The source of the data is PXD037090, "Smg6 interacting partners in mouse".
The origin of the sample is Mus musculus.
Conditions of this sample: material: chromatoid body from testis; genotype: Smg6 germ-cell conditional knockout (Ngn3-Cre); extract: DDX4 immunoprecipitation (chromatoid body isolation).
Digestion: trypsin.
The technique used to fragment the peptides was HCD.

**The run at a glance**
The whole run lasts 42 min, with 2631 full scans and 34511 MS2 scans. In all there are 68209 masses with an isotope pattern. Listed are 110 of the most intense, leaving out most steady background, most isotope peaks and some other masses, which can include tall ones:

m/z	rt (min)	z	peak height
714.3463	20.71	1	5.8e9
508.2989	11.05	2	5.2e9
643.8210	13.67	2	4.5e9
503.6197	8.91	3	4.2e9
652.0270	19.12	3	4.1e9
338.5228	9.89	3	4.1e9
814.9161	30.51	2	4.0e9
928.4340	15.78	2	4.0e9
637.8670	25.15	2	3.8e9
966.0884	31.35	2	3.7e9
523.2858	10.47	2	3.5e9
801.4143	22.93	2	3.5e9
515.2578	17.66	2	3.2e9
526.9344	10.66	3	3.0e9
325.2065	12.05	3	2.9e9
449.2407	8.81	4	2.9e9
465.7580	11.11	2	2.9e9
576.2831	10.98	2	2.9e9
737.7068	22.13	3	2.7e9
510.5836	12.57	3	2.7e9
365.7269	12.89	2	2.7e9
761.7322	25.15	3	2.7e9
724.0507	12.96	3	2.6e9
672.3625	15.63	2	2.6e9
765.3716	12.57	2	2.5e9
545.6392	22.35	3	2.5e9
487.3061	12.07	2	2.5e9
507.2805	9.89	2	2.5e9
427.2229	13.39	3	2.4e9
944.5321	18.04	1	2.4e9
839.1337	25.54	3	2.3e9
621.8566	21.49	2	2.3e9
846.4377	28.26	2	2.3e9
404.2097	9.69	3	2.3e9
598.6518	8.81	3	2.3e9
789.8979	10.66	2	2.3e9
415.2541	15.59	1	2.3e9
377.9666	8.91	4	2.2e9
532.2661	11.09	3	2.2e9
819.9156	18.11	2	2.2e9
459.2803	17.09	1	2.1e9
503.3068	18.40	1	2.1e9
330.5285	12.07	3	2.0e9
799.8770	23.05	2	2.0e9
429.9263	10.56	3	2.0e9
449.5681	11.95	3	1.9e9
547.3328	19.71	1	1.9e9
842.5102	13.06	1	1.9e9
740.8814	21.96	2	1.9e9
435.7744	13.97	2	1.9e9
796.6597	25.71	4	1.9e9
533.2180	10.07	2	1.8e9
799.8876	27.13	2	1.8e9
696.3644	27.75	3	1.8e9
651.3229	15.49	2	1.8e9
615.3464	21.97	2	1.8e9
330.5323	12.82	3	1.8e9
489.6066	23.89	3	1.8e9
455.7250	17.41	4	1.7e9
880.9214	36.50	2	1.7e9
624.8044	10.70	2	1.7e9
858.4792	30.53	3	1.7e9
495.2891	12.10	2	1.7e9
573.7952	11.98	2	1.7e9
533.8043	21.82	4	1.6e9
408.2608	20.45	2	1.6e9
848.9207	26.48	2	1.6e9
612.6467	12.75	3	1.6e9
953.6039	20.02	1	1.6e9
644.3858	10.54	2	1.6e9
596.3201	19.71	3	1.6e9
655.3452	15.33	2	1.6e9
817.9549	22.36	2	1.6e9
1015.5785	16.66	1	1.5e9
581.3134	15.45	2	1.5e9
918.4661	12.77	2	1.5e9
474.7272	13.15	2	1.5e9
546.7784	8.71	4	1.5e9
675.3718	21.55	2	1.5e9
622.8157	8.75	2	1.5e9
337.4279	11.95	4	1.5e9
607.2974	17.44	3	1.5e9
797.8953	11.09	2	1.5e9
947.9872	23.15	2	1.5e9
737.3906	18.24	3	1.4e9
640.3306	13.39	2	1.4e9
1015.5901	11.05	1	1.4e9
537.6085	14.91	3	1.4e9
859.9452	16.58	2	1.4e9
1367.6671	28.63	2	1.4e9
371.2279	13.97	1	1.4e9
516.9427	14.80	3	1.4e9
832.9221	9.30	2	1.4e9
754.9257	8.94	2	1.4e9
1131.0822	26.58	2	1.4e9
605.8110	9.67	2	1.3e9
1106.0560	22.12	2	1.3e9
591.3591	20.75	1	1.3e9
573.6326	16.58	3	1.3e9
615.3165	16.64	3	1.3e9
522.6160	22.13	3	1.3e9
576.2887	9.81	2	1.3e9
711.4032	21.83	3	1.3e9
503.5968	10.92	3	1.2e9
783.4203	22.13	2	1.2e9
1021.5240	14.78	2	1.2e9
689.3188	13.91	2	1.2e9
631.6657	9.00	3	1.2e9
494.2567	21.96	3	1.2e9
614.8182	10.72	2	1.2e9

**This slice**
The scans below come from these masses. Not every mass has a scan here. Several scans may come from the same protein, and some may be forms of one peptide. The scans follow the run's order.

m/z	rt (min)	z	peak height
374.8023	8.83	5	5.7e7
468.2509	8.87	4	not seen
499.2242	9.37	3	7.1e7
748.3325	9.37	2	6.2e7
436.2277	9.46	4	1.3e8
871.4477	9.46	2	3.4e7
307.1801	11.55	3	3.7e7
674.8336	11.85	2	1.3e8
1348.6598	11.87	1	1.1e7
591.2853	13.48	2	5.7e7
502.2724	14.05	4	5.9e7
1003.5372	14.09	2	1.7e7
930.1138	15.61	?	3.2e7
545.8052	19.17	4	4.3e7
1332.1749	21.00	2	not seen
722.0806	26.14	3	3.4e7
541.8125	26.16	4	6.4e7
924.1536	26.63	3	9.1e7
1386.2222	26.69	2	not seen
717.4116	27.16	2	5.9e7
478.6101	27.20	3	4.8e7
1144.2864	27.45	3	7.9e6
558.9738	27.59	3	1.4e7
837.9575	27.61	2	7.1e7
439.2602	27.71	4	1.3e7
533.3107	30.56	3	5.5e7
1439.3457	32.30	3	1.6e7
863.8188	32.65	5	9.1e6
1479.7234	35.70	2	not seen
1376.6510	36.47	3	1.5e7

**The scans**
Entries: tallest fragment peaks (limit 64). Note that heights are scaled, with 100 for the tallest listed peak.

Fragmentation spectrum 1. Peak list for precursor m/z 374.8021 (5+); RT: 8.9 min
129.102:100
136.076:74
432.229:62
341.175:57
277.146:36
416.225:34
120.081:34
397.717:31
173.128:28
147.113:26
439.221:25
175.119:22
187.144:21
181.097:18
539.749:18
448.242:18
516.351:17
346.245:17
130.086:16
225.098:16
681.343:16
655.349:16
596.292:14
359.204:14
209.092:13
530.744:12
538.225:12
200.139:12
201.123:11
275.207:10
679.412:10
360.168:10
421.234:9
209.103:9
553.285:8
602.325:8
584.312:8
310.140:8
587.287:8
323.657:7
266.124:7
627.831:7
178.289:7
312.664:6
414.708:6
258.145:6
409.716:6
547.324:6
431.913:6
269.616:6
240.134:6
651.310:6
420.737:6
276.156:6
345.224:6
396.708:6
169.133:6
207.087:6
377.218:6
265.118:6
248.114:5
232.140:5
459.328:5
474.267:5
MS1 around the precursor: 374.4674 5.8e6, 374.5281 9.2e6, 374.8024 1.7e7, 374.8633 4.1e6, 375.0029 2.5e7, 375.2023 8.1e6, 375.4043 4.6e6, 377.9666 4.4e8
Assignments:
mz,ion
129.10,y1-H2O
130.09,y1-NH3
136.08,Y immonium
147.11,y1
181.10,b5+++
207.09,b2-H2O
225.10,b2
275.21,y2
346.25,y3
360.17,b10+++
459.33,y4
516.35,y5
530.74,b10-H2O++
538.23,internal PSHTD
539.75,b10++
587.29,b11-H2O++
596.29,b11++
651.31,internal PSHTDI
679.41,y6
Candidate sequences:
1. HSTSKPSHTDIYGLAKK (confidence 99%)

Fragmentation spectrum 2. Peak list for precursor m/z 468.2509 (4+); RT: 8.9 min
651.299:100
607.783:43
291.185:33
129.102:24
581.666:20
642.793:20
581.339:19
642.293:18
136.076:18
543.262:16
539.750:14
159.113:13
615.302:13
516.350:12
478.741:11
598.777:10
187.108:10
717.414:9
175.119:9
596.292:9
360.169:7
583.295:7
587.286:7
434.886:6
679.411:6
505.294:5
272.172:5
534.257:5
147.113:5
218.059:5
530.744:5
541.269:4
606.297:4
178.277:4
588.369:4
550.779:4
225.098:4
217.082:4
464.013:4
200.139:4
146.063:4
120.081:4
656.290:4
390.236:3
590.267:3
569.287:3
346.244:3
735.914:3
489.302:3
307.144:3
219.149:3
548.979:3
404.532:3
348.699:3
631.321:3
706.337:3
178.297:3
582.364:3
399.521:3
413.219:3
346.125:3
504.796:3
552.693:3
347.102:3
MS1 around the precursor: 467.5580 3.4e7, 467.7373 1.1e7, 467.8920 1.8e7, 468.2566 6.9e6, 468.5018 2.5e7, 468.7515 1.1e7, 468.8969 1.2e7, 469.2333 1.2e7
Same neutral mass as scan 1, in a different charge state and at about the same time. The peaks in common include scan 1's b2, b10++, b10+++, b11++, y1, y3, y5 and y6.
Assignments:
mz,ion
129.10,y1-H2O
136.08,Y immonium
147.11,y1
225.10,b2
346.24,y3
360.17,b10+++
504.80,y9++
516.35,y5
530.74,b10-H2O++
539.75,b10++
541.27,b5
587.29,b11-H2O++
596.29,b11++
679.41,y6
706.34,b13++
Candidate sequences:
1. HSTSKPSHTDIYGLAKK (confidence 99%)

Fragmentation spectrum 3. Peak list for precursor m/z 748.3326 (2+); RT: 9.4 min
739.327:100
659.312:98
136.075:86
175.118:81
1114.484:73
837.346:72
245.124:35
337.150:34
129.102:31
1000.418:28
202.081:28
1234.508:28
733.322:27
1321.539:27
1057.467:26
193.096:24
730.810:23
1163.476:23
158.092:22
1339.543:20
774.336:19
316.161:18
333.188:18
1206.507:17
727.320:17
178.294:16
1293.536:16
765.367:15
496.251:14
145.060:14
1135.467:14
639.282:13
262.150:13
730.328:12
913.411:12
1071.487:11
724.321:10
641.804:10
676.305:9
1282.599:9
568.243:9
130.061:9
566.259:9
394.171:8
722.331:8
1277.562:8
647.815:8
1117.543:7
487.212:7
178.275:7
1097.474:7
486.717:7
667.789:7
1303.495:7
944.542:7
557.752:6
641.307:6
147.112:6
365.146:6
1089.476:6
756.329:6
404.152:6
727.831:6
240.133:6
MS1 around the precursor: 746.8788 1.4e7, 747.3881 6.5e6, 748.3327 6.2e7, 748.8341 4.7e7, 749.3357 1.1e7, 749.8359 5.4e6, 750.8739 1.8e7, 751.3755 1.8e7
Assignments:
mz,ion
136.08,Y immonium
145.06,b2
158.09,y1-NH3
175.12,y1
202.08,b3
245.12,y2-NH3
262.15,y2
316.16,y3-NH3
333.19,y3
337.15,a4
365.15,b4
404.15,b5-H2O
496.25,y4
557.75,y10-NH3++
566.26,y10++
639.28,y11-NH3++
641.31,y5-H2O
659.31,y5
667.79,y12-NH3++
676.31,y12++
739.33,parent-H2O++
756.33,y6-H2O
774.34,y6
837.35,b9
913.41,y7-NH3
1000.42,b10
1057.47,y9-NH3
1114.48,y10-NH3
1163.48,b11
1206.51,a12
1234.51,b12
1277.56,y11-NH3
1293.54,a13
1321.54,b13
Candidate sequences:
1. SGGYGGSRDYYASR (confidence 99%)

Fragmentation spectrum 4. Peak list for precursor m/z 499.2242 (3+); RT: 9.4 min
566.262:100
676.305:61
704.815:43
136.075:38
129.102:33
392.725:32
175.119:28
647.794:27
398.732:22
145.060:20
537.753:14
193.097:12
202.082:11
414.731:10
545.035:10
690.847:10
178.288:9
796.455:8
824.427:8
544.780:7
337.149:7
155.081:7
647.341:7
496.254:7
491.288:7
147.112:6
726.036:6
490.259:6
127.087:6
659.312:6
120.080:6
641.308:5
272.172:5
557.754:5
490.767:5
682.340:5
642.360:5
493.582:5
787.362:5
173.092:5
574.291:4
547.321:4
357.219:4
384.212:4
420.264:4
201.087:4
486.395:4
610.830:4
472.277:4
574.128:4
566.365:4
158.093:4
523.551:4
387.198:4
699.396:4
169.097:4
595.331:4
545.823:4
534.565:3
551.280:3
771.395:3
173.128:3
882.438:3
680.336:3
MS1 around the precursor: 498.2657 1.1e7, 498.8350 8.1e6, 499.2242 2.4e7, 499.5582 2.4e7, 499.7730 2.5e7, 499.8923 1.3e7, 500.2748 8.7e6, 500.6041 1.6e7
The same neutral mass as scan 3, in a different charge state and at about the same time. The peaks in common include that scan's b2, b3, y1, y4, y5, y10++ and y12++.
Assignments:
mz,ion
136.08,Y immonium
145.06,b2
158.09,y1-NH3
175.12,y1
202.08,b3
496.25,y4
537.75,y9++
557.75,y10-NH3++
566.26,y10++
641.31,y5-H2O
647.79,y11++
659.31,y5
676.31,y12++
704.82,y13++
Candidate sequences:
1. SGGYGGSRDYYASR (confidence 99%)

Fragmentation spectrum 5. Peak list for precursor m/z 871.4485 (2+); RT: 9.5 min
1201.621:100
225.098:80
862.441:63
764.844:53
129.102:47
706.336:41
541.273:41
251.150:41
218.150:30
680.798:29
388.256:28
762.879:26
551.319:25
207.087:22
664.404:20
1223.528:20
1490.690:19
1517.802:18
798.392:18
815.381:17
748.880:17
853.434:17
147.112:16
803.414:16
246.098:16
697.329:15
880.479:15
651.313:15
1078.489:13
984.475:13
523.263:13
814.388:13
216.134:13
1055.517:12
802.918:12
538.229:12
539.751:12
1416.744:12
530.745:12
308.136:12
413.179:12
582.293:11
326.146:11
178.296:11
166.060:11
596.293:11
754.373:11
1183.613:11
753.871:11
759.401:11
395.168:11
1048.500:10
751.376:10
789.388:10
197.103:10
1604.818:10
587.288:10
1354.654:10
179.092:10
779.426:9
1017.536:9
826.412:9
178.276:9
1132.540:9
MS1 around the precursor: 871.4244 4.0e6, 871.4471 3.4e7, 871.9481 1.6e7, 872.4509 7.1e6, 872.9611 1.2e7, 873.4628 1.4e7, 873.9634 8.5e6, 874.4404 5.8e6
Against scan 1, the neutral mass is about 128.09 Da lighter. The peaks in common include scan 1's b2, b10++, b11++ and y1. Shifted by that mass: that scan's y3 to 218.15 (y2 here), y5 to 388.26 (y4 here), y6 to 551.32 (y5 here).
Assignments:
mz,ion
129.10,y1-H2O
147.11,y1
197.10,a2
207.09,b2-H2O
216.13,internal SK
218.15,y2
225.10,b2
308.14,b3-H2O
326.15,b3
388.26,y4
395.17,b4-H2O
413.18,b4
523.26,b5-H2O
530.75,b10-H2O++
538.23,internal PSHTD
539.75,b10++
541.27,b5
551.32,y5
587.29,b11-H2O++
596.29,b11++
651.31,internal PSHTDI
664.40,y6
697.33,b13-H2O++
706.34,b13++
753.87,b14-H2O++
754.37,b14-H2O++ isotope
759.40,y14++
762.88,b14++
779.43,y7
789.39,b15-H2O++
798.39,b15++
802.92,y15++
803.41,y15++ isotope
862.44,parent-H2O++
880.48,y8
1017.54,y9
1078.49,b10
1183.61,y11-H2O
1201.62,y11
1354.65,b12
1416.74,y13
1517.80,y14
1604.82,y15
Candidate sequences:
1. HSTSKPSHTDIYGLAK (confidence 99%)

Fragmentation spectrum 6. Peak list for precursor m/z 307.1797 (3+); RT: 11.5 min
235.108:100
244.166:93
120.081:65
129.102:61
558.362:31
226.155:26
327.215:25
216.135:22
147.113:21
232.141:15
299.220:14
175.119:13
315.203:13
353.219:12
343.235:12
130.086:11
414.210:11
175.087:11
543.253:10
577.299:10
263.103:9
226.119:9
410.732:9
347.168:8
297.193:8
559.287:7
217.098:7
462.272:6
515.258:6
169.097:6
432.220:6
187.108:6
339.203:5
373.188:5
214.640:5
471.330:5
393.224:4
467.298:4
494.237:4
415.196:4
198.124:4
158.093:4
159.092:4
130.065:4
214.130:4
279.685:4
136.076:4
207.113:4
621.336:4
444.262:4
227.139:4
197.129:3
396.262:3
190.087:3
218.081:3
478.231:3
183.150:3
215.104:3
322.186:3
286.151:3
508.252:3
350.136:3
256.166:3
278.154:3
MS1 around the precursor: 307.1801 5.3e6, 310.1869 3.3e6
Assignments:
mz,ion
120.08,F immonium
129.10,y1-H2O
130.09,y1-NH3
147.11,y1
187.11,a2
215.10,b2
226.16,y2-H2O
227.14,y2-NH3
244.17,y2
279.69,y5++
297.19,internal SKV-H2O
315.20,internal SKV
343.24,y3
350.14,internal DFS
353.22,y6++
410.73,y7++
462.27,internal FSKV
471.33,y4
478.23,internal DFSK
558.36,y5
559.29,b5-H2O
577.30,b5
Candidate sequences:
1. VDFSKVPK (confidence 99%)

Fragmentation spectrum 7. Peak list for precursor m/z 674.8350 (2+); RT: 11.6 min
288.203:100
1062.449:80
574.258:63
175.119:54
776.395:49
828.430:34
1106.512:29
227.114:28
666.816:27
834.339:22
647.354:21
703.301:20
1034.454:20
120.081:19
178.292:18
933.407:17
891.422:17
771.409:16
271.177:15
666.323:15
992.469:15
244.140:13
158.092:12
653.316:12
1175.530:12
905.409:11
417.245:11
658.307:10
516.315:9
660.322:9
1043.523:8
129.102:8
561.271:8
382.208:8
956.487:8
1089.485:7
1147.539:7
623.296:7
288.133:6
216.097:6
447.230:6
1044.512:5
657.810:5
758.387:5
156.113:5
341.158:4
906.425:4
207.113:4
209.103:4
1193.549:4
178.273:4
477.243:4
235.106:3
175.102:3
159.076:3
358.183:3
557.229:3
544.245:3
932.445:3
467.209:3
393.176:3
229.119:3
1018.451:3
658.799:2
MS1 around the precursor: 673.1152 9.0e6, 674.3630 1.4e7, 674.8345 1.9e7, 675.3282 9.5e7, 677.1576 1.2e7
Assignments:
mz,ion
120.08,F immonium
158.09,y1-NH3
159.08,b2
175.12,y1
288.13,b3-H2O
382.21,internal GPIN
393.18,b4
447.23,y4
544.25,y5-NH3
561.27,y5
666.32,parent-NH3++
771.41,y7
828.43,y8
956.49,y9
1043.52,y10
Candidate sequences:
1. ASFSQGPINSANR (confidence 99%)

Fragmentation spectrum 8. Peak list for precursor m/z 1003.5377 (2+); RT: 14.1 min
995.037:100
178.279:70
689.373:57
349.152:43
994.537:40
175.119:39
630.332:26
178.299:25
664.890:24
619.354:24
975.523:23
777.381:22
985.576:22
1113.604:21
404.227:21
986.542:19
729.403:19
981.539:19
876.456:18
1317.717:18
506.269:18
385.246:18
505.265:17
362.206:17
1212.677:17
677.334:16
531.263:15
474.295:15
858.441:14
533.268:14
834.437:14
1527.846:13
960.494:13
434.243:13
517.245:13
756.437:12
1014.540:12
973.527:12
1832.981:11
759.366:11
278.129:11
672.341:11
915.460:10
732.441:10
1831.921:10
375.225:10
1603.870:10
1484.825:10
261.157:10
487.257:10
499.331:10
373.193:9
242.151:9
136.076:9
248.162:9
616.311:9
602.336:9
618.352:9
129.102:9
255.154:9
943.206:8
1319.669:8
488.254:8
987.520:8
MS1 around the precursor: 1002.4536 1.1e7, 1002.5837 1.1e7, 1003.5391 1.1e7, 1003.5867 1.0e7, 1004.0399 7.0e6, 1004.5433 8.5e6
Assignments:
mz,ion
136.08,Y immonium
175.12,y1
242.15,internal QI
349.15,b3
404.23,y3
531.26,b5-H2O
533.27,y4
664.89,y11++
672.34,y5-NH3
689.37,y5
729.40,y12++
759.37,b7-H2O
777.38,b7
858.44,b8-H2O
876.46,b8
915.46,y7-NH3
975.52,b9
994.54,parent-H2O++
995.04,parent-NH3++
1014.54,y8-NH3
1113.60,y9-NH3
1212.68,y10-NH3
1317.72,b12
1831.92,b16
Candidate sequences:
1. YGQISEVVVVKDRETQR (confidence 99%)

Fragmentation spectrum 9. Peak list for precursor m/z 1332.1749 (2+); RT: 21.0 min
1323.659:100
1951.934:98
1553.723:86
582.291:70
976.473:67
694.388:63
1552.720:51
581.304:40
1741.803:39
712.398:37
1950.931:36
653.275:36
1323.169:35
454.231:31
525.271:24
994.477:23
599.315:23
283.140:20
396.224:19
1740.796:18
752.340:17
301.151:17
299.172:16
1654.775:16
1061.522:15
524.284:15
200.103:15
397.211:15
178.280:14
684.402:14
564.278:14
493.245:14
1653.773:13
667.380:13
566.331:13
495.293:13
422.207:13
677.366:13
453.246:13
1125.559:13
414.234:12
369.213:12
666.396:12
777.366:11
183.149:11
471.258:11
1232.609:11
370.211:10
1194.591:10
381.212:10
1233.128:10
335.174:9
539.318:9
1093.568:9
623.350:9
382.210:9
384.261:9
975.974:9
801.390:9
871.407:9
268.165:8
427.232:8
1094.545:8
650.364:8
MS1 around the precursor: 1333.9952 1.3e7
Assignments:
mz,ion
200.10,b2
268.17,internal GLP
283.14,b3-H2O
299.17,internal LGAG
301.15,b3
335.17,y3
396.22,b4-H2O
397.21,b4-NH3
414.23,b4
422.21,y4
453.25,b5-H2O
454.23,b5-NH3
471.26,b5
493.25,y5
524.28,b6-H2O
525.27,b6-NH3
581.30,b7-H2O
582.29,b7-NH3
599.32,b7
653.28,y6
684.40,a8
694.39,b8-H2O
712.40,b8
752.34,y7
975.97,y18++
976.47,y9-H2O
994.48,y9
1194.59,y11
1323.17,parent-NH3++
1323.66,parent-NH3++ isotope
1552.72,y14
1553.72,y14 isotope
1653.77,y15
1654.78,y15 isotope
1740.80,y16
1741.80,y16 isotope
1950.93,y18
1951.93,y18 isotope
Candidate sequences:
1. QATLGAGLPISTPC(+57.02)TTVNKVC(+57.02)ASGMK selected as M+1 (confidence 99%)

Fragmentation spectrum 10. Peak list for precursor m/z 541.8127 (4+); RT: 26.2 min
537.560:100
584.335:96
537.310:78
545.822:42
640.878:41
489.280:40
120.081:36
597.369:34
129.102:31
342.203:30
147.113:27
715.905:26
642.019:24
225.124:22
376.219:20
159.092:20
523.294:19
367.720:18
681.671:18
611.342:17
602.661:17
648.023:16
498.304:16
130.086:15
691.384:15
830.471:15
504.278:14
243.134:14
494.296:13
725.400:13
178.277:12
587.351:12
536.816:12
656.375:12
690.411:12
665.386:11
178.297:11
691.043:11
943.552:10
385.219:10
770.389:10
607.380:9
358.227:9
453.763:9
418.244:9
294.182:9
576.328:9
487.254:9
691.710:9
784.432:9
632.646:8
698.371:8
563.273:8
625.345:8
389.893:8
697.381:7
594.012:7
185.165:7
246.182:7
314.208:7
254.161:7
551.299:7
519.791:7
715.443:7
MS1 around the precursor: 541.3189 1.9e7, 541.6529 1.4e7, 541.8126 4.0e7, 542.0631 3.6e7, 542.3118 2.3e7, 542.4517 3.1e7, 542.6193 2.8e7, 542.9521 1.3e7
Assignments:
mz,ion
129.10,y1-H2O
130.09,y1-NH3
147.11,y1
246.18,y2
294.18,y5++
342.20,internal LDL
358.23,y6++
367.72,b6++
385.22,b3
418.24,b7++
453.76,b8++
489.28,b9++
498.30,b4
523.29,y14+++
536.82,b10-H2O++
537.31,parent-H2O++++
537.56,parent-NH3++++
545.82,b10++
587.35,y5
594.01,y16+++
597.37,b5
602.66,b16+++
611.34,b11++
656.38,y12-H2O++
665.39,y12++
715.44,y6
715.91,y13++
725.40,b13++
784.43,y14++
830.47,y7
943.55,y8
Candidate sequences:
1. RLDLVHTAALMLDKNNLVK (confidence 99%)

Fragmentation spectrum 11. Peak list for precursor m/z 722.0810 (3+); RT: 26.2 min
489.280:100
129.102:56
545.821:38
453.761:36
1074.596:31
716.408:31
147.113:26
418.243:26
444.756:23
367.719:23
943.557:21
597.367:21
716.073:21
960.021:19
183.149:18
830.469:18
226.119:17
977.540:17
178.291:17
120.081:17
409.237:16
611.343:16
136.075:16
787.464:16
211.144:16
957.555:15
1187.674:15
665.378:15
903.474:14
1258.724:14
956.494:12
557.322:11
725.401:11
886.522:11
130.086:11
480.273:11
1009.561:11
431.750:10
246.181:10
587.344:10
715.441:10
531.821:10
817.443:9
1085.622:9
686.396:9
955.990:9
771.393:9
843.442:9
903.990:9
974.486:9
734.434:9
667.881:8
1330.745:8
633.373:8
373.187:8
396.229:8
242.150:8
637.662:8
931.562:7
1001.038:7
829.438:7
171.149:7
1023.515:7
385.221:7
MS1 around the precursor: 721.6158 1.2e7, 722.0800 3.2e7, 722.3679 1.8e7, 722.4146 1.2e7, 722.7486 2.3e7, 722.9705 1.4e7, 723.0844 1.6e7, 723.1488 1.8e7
Same neutral mass as scan 10, at another charge and at about the same time. The peaks in common include scan 10's b13++, y1, y2, y5, y6, y7, y8 and y12++.
Assignments:
mz,ion
129.10,y1-H2O
130.09,y1-NH3
147.11,y1
246.18,y2
367.72,b6++
385.22,b3
409.24,b7-H2O++
418.24,b7++
444.76,b8-H2O++
453.76,b8++
480.27,b9-H2O++
489.28,b9++
545.82,b10++
587.34,y5
597.37,b5
611.34,b11++
665.38,y12++
667.88,b12++
715.44,y6
716.07,parent-H2O+++
716.41,parent-NH3+++
725.40,b13++
734.43,b6
830.47,y7
903.47,b16++
943.56,y8
960.02,b17++
977.54,b9
1001.04,b18-NH3++
1009.56,b18++
1074.60,y9
1187.67,y10
1258.72,y11
Candidate sequences:
1. RLDLVHTAALMLDKNNLVK (confidence 99%)

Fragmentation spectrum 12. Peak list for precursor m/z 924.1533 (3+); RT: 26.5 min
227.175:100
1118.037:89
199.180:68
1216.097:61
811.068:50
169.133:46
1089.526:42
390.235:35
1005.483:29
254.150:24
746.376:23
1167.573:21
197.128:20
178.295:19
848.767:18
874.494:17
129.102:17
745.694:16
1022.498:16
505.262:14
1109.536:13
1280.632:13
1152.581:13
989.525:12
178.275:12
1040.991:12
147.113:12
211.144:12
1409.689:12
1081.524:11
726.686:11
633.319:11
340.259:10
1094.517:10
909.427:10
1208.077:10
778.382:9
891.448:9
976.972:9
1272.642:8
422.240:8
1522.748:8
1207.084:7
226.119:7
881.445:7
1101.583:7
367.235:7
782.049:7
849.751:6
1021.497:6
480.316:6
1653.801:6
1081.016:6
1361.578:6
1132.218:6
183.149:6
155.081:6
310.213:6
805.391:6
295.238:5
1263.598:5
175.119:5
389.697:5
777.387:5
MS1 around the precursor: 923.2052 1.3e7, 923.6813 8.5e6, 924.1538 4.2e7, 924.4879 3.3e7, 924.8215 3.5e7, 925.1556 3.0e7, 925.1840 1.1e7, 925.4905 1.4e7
Assignments:
mz,ion
129.10,y1-H2O
147.11,y1
155.08,internal GP
169.13,internal PV-CO
183.15,internal LP-CO
197.13,internal PV
199.18,a2
211.14,internal LP
226.12,internal GPA
227.18,b2
254.15,internal PVG
310.21,internal LPV
340.26,b3
367.24,internal LPVG
390.24,y4
422.24,internal PVGPA
505.26,y5
633.32,y6
811.07,y23+++
848.77,y24+++
874.49,y8
891.45,y15++
976.97,y17++
989.53,y9
1005.48,y18++
1040.99,y19++
1081.02,y20-NH3++
1081.52,y20-NH3++ isotope
1089.53,y20++
1118.04,y21++
1152.58,y10
1167.57,y22++
1207.08,y23-H2O++
1216.10,y23++
1272.64,y24++
1409.69,y12
1653.80,y14
Candidate sequences:
1. LILPVGPAGGNQMLEQYDKLQDGSVK (confidence 99%)

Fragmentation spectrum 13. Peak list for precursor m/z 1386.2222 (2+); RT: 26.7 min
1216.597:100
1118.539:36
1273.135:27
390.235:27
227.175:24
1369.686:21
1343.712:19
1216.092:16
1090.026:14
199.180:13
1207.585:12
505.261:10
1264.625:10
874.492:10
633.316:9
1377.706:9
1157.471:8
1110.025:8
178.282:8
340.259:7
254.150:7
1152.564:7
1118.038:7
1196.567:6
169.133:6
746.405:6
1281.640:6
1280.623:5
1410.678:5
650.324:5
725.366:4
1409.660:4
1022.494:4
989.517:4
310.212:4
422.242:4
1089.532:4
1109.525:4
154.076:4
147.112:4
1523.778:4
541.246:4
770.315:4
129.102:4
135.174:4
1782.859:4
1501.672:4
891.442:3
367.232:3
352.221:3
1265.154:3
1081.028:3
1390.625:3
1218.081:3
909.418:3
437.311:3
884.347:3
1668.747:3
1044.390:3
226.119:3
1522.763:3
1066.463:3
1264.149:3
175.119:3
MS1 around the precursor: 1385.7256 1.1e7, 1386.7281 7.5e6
Against scan 12, this peptide measures about 0.99 Da heavier. Recurring here: that scan's b2, b3, y1, y4, y5, y6, y8 and y9. Shifted by that mass, divided by the ion's charge: that scan's y12 to 1410.68, y20++ to 1090.03, y21++ to 1118.54, y23++ to 1216.60, y24++ to 1273.14.
Assignments:
mz,ion
129.10,y1-H2O
147.11,y1
199.18,a2
226.12,internal GPA
227.18,b2
254.15,internal PVG
310.21,internal LPV
340.26,b3
367.23,internal LPVG
390.24,y4
422.24,internal PVGPA
437.31,b4
505.26,y5
633.32,y6
746.41,y7
874.49,y8
989.52,y9
1081.03,y20-H2O++
1090.03,y20++
1109.53,y21-H2O++
1110.03,y21-NH3++
1118.54,y21++
1207.59,y23-H2O++
1216.60,y23++
1264.15,y24-H2O++
1264.63,y11-NH3
1273.14,y24++
1281.64,y11
1377.71,parent-NH3++
1410.68,y12
1523.78,y13
1782.86,y15
Candidate sequences:
1. LILPVGPAGGNQMLEQ(+0.98)YDKLQDGSVK (confidence 95%)

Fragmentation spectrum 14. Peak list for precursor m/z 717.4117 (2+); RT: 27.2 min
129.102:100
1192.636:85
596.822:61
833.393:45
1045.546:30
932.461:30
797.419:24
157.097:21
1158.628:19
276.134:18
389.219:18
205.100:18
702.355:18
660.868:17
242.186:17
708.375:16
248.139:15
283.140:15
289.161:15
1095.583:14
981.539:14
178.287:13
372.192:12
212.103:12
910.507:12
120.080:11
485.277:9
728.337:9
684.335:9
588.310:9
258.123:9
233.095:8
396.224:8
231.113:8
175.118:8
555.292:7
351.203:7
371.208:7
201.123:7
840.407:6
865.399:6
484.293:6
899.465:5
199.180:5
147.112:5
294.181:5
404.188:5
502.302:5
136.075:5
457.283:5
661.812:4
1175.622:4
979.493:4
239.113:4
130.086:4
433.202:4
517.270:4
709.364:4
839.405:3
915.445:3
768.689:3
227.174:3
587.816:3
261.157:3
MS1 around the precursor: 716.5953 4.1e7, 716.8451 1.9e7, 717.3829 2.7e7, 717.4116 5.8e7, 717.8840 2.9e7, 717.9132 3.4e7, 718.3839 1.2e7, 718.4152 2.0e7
Assignments:
mz,ion
120.08,F immonium
129.10,y1-H2O
130.09,y1-NH3
147.11,y1
242.19,b2
283.14,internal PNA
294.18,y2
396.22,internal PNAI
555.29,y4
587.82,y10-H2O++
588.31,y10-NH3++
596.82,y10++
660.87,y11++
684.34,y5
797.42,y6
910.51,y7
981.54,y8
1095.58,y9
1192.64,y10
Candidate sequences:
1. IKPNAILENFFK (confidence 99%)
Looks chimeric with: QFILVMNALDNR (2+, m/z 717.38): y1 175.12, b2 276.13, y2 289.16, b3 389.22, y3 404.19, b4 502.30, y4 517.27, y6 702.36, y7 833.39, y8 932.46, y9 1045.55, y10 1158.63

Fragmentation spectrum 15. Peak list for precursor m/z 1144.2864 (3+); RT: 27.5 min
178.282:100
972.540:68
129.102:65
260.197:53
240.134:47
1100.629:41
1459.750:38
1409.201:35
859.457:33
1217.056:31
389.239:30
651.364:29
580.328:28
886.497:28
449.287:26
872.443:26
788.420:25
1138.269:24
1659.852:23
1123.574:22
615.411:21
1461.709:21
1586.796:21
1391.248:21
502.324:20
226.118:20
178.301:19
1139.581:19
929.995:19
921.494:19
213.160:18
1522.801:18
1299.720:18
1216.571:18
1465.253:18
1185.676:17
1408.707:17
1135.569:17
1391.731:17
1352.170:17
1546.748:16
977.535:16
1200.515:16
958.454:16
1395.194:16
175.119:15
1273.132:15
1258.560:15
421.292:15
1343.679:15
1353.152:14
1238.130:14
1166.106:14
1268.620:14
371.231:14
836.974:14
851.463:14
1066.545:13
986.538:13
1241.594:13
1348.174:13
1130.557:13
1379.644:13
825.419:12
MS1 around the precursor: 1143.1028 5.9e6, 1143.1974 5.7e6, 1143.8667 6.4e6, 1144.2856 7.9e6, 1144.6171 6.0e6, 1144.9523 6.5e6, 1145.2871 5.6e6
Assignments:
mz,ion
213.16,b2
260.20,y2
371.23,y3-H2O
389.24,y3
421.29,a4
449.29,b4
502.32,y4
580.33,b5
615.41,y5
651.36,b6
788.42,b7
859.46,b8
886.50,b17++
921.49,b18-NH3++
930.00,b18++
972.54,b9
977.54,b19-H2O++
986.54,b19++
1066.55,b20++
1100.63,b10
1123.57,b21++
1138.27,parent-H2O+++
1166.11,y24++
1185.68,y13
1273.13,b26++
1299.72,y14
1343.68,b28-NH3++
1352.17,b28++
1408.71,b29++
1409.20,b29++ isotope
1459.75,y15
1465.25,b30++
1659.85,y17
Candidate sequences:
1. IVVHMAHALKPGEFGLASIC(+57.02)NGGGGASALLIEKL (confidence 99%)

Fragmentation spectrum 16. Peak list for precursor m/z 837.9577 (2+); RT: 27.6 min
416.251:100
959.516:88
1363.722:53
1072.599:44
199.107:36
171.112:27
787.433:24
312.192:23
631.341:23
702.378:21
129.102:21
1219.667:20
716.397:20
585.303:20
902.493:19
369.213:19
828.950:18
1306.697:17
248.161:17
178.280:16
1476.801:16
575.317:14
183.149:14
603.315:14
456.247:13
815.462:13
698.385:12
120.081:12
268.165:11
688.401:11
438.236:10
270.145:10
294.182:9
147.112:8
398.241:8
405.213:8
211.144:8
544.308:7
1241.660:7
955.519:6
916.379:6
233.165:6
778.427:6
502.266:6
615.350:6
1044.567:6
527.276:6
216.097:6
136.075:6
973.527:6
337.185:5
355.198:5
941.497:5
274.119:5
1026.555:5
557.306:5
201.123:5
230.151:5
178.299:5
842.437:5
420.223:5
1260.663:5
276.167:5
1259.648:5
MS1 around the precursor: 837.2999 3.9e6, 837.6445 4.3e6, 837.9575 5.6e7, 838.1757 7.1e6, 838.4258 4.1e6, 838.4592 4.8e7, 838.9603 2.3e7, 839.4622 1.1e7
Assignments:
mz,ion
120.08,F immonium
129.10,y1-H2O
147.11,y1
171.11,a2
183.15,internal PI-CO
199.11,b2
201.12,internal SL
211.14,internal PI
216.10,internal SQ
230.15,y2-H2O
248.16,y2
268.17,internal PIG
270.15,internal PAT
294.18,b3-H2O
312.19,b3
355.20,internal PIGS
369.21,b4
398.24,y4-H2O
405.21,internal IGSF
416.25,y4
438.24,b5-H2O
456.25,b5
502.27,internal PIGSF
544.31,y5
575.32,a6
585.30,b6-H2O
603.32,b6
615.35,internal PIGSFL
631.34,y6
688.40,a7
698.39,b7-H2O
702.38,y7
716.40,b7
778.43,y16-H2O++
787.43,y16++
815.46,y8
828.95,parent-H2O++
842.44,b9-H2O
902.49,y9
941.50,y10-H2O
955.52,b10-H2O
959.52,y10
973.53,b10
1026.56,b11-H2O
1044.57,b11
1072.60,y11
1219.67,y12
1241.66,b13-H2O
1306.70,y13
1363.72,y14
1476.80,y15
Candidate sequences:
1. TPIGSFLGSLASQPATK (confidence 99%)

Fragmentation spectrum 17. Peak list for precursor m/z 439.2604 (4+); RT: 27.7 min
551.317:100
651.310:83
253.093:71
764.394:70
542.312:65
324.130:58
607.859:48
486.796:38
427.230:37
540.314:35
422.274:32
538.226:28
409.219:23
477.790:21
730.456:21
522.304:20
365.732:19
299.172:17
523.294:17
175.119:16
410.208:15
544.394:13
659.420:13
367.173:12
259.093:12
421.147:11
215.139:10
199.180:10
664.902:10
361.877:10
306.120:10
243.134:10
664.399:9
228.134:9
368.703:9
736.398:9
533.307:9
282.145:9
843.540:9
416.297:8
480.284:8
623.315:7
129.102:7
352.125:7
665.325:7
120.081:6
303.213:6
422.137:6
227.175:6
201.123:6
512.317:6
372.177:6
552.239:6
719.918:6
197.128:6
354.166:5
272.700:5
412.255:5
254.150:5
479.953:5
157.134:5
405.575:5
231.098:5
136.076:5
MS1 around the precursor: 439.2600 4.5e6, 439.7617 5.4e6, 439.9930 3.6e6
Assignments:
mz,ion
175.12,y1
199.18,internal IL-CO
215.14,internal LE-CO
227.18,internal IL
228.13,internal VQ
231.10,internal EE-CO
243.13,internal LE
259.09,internal EE
272.70,y4++
282.15,b3-NH3
299.17,b3
303.21,y2
354.17,internal LEE-H2O
365.73,y6++
372.18,internal LEE
405.58,y10+++
409.22,b4-H2O
412.26,internal AVQI
416.30,y3
422.27,y7++
427.23,b4
477.79,y8-H2O++
486.80,y8++
512.32,a5
522.30,b5-H2O
540.31,b5
542.31,y9-H2O++
544.39,y4
551.32,y9++
607.86,y10++
659.42,y5
664.40,y11++
664.90,y11++ isotope
719.92,y12-NH3++
730.46,y6
843.54,y7
Candidate sequences:
1. QAVQILEELADKLKR (confidence 99%)

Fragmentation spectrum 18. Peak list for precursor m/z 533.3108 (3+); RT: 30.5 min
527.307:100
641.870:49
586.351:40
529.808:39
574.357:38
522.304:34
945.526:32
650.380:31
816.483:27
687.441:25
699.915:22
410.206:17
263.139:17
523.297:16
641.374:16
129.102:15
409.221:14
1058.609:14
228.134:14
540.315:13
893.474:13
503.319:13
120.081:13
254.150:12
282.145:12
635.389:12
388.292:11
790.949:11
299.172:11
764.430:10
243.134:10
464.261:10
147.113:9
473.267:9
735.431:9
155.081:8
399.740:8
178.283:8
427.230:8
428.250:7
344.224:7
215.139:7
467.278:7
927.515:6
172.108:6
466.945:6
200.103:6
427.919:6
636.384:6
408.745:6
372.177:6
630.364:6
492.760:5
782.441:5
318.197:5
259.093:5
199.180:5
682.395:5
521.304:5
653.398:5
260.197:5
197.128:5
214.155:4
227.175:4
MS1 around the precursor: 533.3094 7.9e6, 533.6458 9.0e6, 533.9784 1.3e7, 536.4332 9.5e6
Against scan 17, this peptide measures about 156.10 Da lighter. The peaks in common include scan 17's b3, b4 and b5. Shifted by that mass: scan 17's y2 to 147.11 (y1 here), y3 to 260.20 (y2 here), y4 to 388.29 (y3 here), y5 to 503.32 (y4 here), y6 to 574.36 (y5 here).
Assignments:
mz,ion
129.10,y1-H2O
147.11,y1
172.11,a2
199.18,internal IL-CO
200.10,b2
215.14,internal LE-CO
227.18,internal IL
228.13,internal VQ
243.13,internal LE
259.09,internal EE
260.20,y2
282.15,b3-NH3
299.17,b3
344.22,y6++
372.18,internal LEE
388.29,y3
399.74,y7-H2O++
408.75,y7++
409.22,b4-H2O
410.21,b4-NH3
427.23,b4
428.25,internal LADK
464.26,y8-H2O++
466.95,y12+++
467.28,y12+++ isotope
473.27,y8++
503.32,y4
522.30,b5-H2O
527.31,parent-H2O+++
529.81,y9++
540.32,b5
574.36,y5
586.35,y10++
635.39,b6-H2O
641.37,y11-H2O++
641.87,y11-NH3++
650.38,y11++
653.40,b6
687.44,y6
699.92,y12++
735.43,y13++
764.43,b7-H2O
782.44,b7
816.48,y7
893.47,b8-H2O
927.52,y8-H2O
945.53,y8
1058.61,y9
Candidate sequences:
1. QAVQILEELADKLK (confidence 99%)

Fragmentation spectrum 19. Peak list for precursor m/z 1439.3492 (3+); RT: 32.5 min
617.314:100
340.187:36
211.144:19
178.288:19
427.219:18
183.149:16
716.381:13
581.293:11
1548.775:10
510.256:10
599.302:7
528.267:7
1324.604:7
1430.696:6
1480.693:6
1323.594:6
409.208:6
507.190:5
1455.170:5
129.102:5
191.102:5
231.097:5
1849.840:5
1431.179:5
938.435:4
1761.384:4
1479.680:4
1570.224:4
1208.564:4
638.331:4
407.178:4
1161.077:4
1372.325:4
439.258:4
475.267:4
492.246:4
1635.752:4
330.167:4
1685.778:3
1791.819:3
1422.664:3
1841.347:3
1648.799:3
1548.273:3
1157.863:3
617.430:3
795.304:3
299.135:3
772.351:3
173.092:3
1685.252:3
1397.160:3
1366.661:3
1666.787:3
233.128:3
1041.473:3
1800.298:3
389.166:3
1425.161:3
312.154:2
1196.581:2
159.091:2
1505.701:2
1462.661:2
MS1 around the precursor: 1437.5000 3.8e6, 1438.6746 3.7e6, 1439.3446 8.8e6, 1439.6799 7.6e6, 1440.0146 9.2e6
Assignments:
mz,ion
129.10,y1-H2O
299.14,b3
795.30,b7
1161.08,y20++
1196.58,y21++
1372.33,y37+++
1548.78,y28++
1648.80,y30++
1761.38,y32++
Candidate sequences:
1. SNPYMDSPQSIGFQATISAPHMHAYALELLFDQ(+0.98)LHEGAK (confidence 30%)

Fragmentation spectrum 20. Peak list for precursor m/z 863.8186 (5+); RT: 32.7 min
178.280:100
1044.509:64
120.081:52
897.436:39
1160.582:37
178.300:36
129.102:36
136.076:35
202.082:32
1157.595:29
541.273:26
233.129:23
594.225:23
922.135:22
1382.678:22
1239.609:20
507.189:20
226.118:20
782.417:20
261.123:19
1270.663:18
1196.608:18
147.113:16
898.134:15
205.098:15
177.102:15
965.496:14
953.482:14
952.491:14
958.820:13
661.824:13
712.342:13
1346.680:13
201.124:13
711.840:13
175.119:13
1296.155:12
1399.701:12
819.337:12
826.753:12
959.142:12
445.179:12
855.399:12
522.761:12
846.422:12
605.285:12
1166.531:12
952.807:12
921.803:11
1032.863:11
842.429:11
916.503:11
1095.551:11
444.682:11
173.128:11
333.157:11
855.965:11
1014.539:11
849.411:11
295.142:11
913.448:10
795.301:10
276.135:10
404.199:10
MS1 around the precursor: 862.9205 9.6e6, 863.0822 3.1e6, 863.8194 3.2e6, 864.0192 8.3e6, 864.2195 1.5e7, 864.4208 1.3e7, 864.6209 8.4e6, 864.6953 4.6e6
Assignments:
mz,ion
120.08,F immonium
129.10,y1-H2O
136.08,Y immonium
147.11,y1
177.10,internal GF-CO
201.12,y2-NH3
202.08,b2
205.10,internal GF
226.12,internal PQ
233.13,internal PY-CO
261.12,internal PY
276.14,internal FQ
333.16,internal GFQ
507.19,internal PYMD
522.76,y9++
541.27,y5
594.23,internal PYMDS
782.42,y7
795.30,b7
826.75,y22+++
897.44,y8
921.80,y25+++
922.14,y25+++ isotope
1044.51,y9
1157.60,y10
1160.58,y20++
1239.61,y22++
1296.16,y23++
1346.68,y24++
Candidate sequences:
1. SNPYMDSPQSIGFQATISAPHMHAYALELLFDQLHEGAK (confidence 90%)

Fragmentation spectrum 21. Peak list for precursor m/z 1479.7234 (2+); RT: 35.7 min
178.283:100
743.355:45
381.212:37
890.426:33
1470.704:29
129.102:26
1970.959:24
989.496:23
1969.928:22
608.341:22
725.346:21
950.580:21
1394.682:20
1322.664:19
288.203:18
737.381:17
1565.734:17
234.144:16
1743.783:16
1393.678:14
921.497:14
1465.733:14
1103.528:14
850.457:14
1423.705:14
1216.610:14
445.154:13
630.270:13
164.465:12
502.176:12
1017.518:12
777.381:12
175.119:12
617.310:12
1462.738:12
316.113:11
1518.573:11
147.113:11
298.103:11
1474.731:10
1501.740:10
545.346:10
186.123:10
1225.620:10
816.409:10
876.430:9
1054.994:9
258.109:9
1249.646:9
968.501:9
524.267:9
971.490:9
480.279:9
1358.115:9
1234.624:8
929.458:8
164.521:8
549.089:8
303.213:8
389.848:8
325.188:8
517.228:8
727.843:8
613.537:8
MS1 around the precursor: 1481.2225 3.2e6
Assignments:
mz,ion
129.10,y1-H2O
147.11,y1
186.12,internal GK
234.14,y2
258.11,internal EQ
298.10,b3-H2O
316.11,b3
381.21,y3
445.15,b4
480.28,y4
502.18,b5
608.34,y5
630.27,b6
725.35,b7-H2O
737.38,y6
743.36,b7
850.46,y7
890.43,b8
921.50,y8
971.49,b9-H2O
989.50,b9
1054.99,b20++
1103.53,b11
1216.61,b12
1393.68,y12
1394.68,y12 isotope
1470.70,parent-H2O++
1565.73,b15
1969.93,y18
Candidate sequences:
1. (+42.01)-ASDEGKLFVGGLSFDTNEQALEQVFSK (confidence 99%)

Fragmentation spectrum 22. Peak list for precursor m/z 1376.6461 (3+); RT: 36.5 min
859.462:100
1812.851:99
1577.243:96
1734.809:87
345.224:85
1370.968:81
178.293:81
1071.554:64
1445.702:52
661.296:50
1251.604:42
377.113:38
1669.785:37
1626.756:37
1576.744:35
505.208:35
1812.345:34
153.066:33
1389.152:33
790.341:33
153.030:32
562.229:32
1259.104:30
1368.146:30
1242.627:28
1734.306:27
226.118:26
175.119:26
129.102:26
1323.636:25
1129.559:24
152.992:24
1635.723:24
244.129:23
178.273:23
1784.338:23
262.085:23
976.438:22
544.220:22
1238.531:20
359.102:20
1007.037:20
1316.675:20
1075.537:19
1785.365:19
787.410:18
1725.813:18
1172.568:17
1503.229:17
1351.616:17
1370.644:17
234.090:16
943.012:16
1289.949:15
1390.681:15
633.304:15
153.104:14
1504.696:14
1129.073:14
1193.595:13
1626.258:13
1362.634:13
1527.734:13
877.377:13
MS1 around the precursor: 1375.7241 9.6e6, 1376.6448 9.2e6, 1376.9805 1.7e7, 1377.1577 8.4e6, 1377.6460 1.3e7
Assignments:
mz,ion
175.12,y1
234.09,a2
244.13,internal DK
262.09,b2
345.22,y3
359.10,b3-H2O
377.11,b3
505.21,b4
544.22,b5-H2O
562.23,b5
633.30,a6
661.30,b6
790.34,b7
859.46,y8
877.38,b8
976.44,b9
1007.04,y18++
1071.55,y19++
1075.54,y10
1129.07,y20++
1193.60,y21++
1238.53,b11
1259.10,y22++
1316.68,y12
1323.64,y23++
1351.62,b12
1370.64,parent-H2O+++
1370.97,parent-NH3+++
1389.15,y24++
1445.70,y25++
1576.74,y27++
1577.24,y27++ isotope
1669.79,y29++
1725.81,y30-NH3++
1734.31,y30++
1734.81,y30++ isotope
1812.35,y32++
1812.85,y32++ isotope
Candidate sequences:
1. C(+57.02)TDKGVESVFDIMEMEDEERNALLQLTDSQIADVAR (confidence 99%)

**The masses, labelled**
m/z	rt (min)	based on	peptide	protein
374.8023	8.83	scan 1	HSTSKPSHTDIYGLAKK	Cers3
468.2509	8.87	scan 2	HSTSKPSHTDIYGLAKK	Cers3
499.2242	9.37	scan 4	SGGYGGSRDYYASR	Cirbp
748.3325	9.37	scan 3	SGGYGGSRDYYASR	Cirbp
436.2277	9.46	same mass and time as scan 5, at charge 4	HSTSKPSHTDIYGLAK	Cers3
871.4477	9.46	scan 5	HSTSKPSHTDIYGLAK	Cers3
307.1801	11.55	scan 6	VDFSKVPK	Acat1
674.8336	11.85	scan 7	ASFSQGPINSANR	Lypla1
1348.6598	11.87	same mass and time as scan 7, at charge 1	ASFSQGPINSANR	Lypla1
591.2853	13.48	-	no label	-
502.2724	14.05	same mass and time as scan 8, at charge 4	YGQISEVVVVKDRETQR	Cirbp
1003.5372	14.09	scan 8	YGQISEVVVVKDRETQR	Cirbp
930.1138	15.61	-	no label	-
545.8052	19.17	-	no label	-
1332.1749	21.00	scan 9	QATLGAGLPISTPC(+57.02)TTVNKVC(+57.02)ASGMK selected as M+1	Acat1
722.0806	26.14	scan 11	RLDLVHTAALMLDKNNLVK	Snrnp200
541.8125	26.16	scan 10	RLDLVHTAALMLDKNNLVK	Snrnp200
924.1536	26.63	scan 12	LILPVGPAGGNQMLEQYDKLQDGSVK	Pcmt1
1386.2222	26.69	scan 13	LILPVGPAGGNQMLEQ(+0.98)YDKLQDGSVK	Pcmt1
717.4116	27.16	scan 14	IKPNAILENFFK	Cers3
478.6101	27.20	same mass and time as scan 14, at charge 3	IKPNAILENFFK	Cers3
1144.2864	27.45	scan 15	IVVHMAHALKPGEFGLASIC(+57.02)NGGGGASALLIEKL	Acat1
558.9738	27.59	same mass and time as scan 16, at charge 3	TPIGSFLGSLASQPATK	Acat1
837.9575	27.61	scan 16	TPIGSFLGSLASQPATK	Acat1
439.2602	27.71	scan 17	QAVQILEELADKLKR	Sh3gl1
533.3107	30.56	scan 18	QAVQILEELADKLK	Sh3gl1
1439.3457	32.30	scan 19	SNPYMDSPQSIGFQATISAPHMHAYALELLFDQ(+0.98)LHEGAK (only a guess)	Pcmt1, if the peptide is right
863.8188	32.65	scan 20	SNPYMDSPQSIGFQATISAPHMHAYALELLFDQLHEGAK	Pcmt1
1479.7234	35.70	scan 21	(+42.01)-ASDEGKLFVGGLSFDTNEQALEQVFSK	Cirbp
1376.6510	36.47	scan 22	C(+57.02)TDKGVESVFDIMEMEDEERNALLQLTDSQIADVAR	Snrnp200

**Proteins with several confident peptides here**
- Scans 1, 2, 5 and 14: 3 peptides of Ceramide synthase 3 (Cers3, Q1A3B0). These scans cover residues 77-105 of its 383 residues.
- Scans 3, 4, 8 and 21: 3 peptides of Cold-inducible RNA-binding protein (Cirbp, P60824). These scans cover residues 2-45 and 132-145 of its 172 residues.
- Scans 6, 9, 15 and 16: 4 peptides of Acetyl-CoA acetyltransferase, mitochondrial (Acat1, Q8QZT1). These scans cover residues 47-63, 103-128, 256-263 and 391-424 of its 424 residues.
- Scans 10, 11 and 22: 2 peptides of U5 small nuclear ribonucleoprotein 200 kDa helicase (Snrnp200, Q6P4T2). These scans cover residues 953-971 and 1974-2009 of its 2136 residues.
- Scans 12, 13 and 20: 2 peptides of Protein-L-isoaspartate(D-aspartate) O-methyltransferase (Pcmt1, P23506). These scans cover residues 43-81 and 179-204 of its 227 residues. Scan 19 may belong here too.
- Scans 17 and 18: 2 peptides of Endophilin-A2 (Sh3gl1, Q62419). These scans cover residues 228-242 of its 368 residues.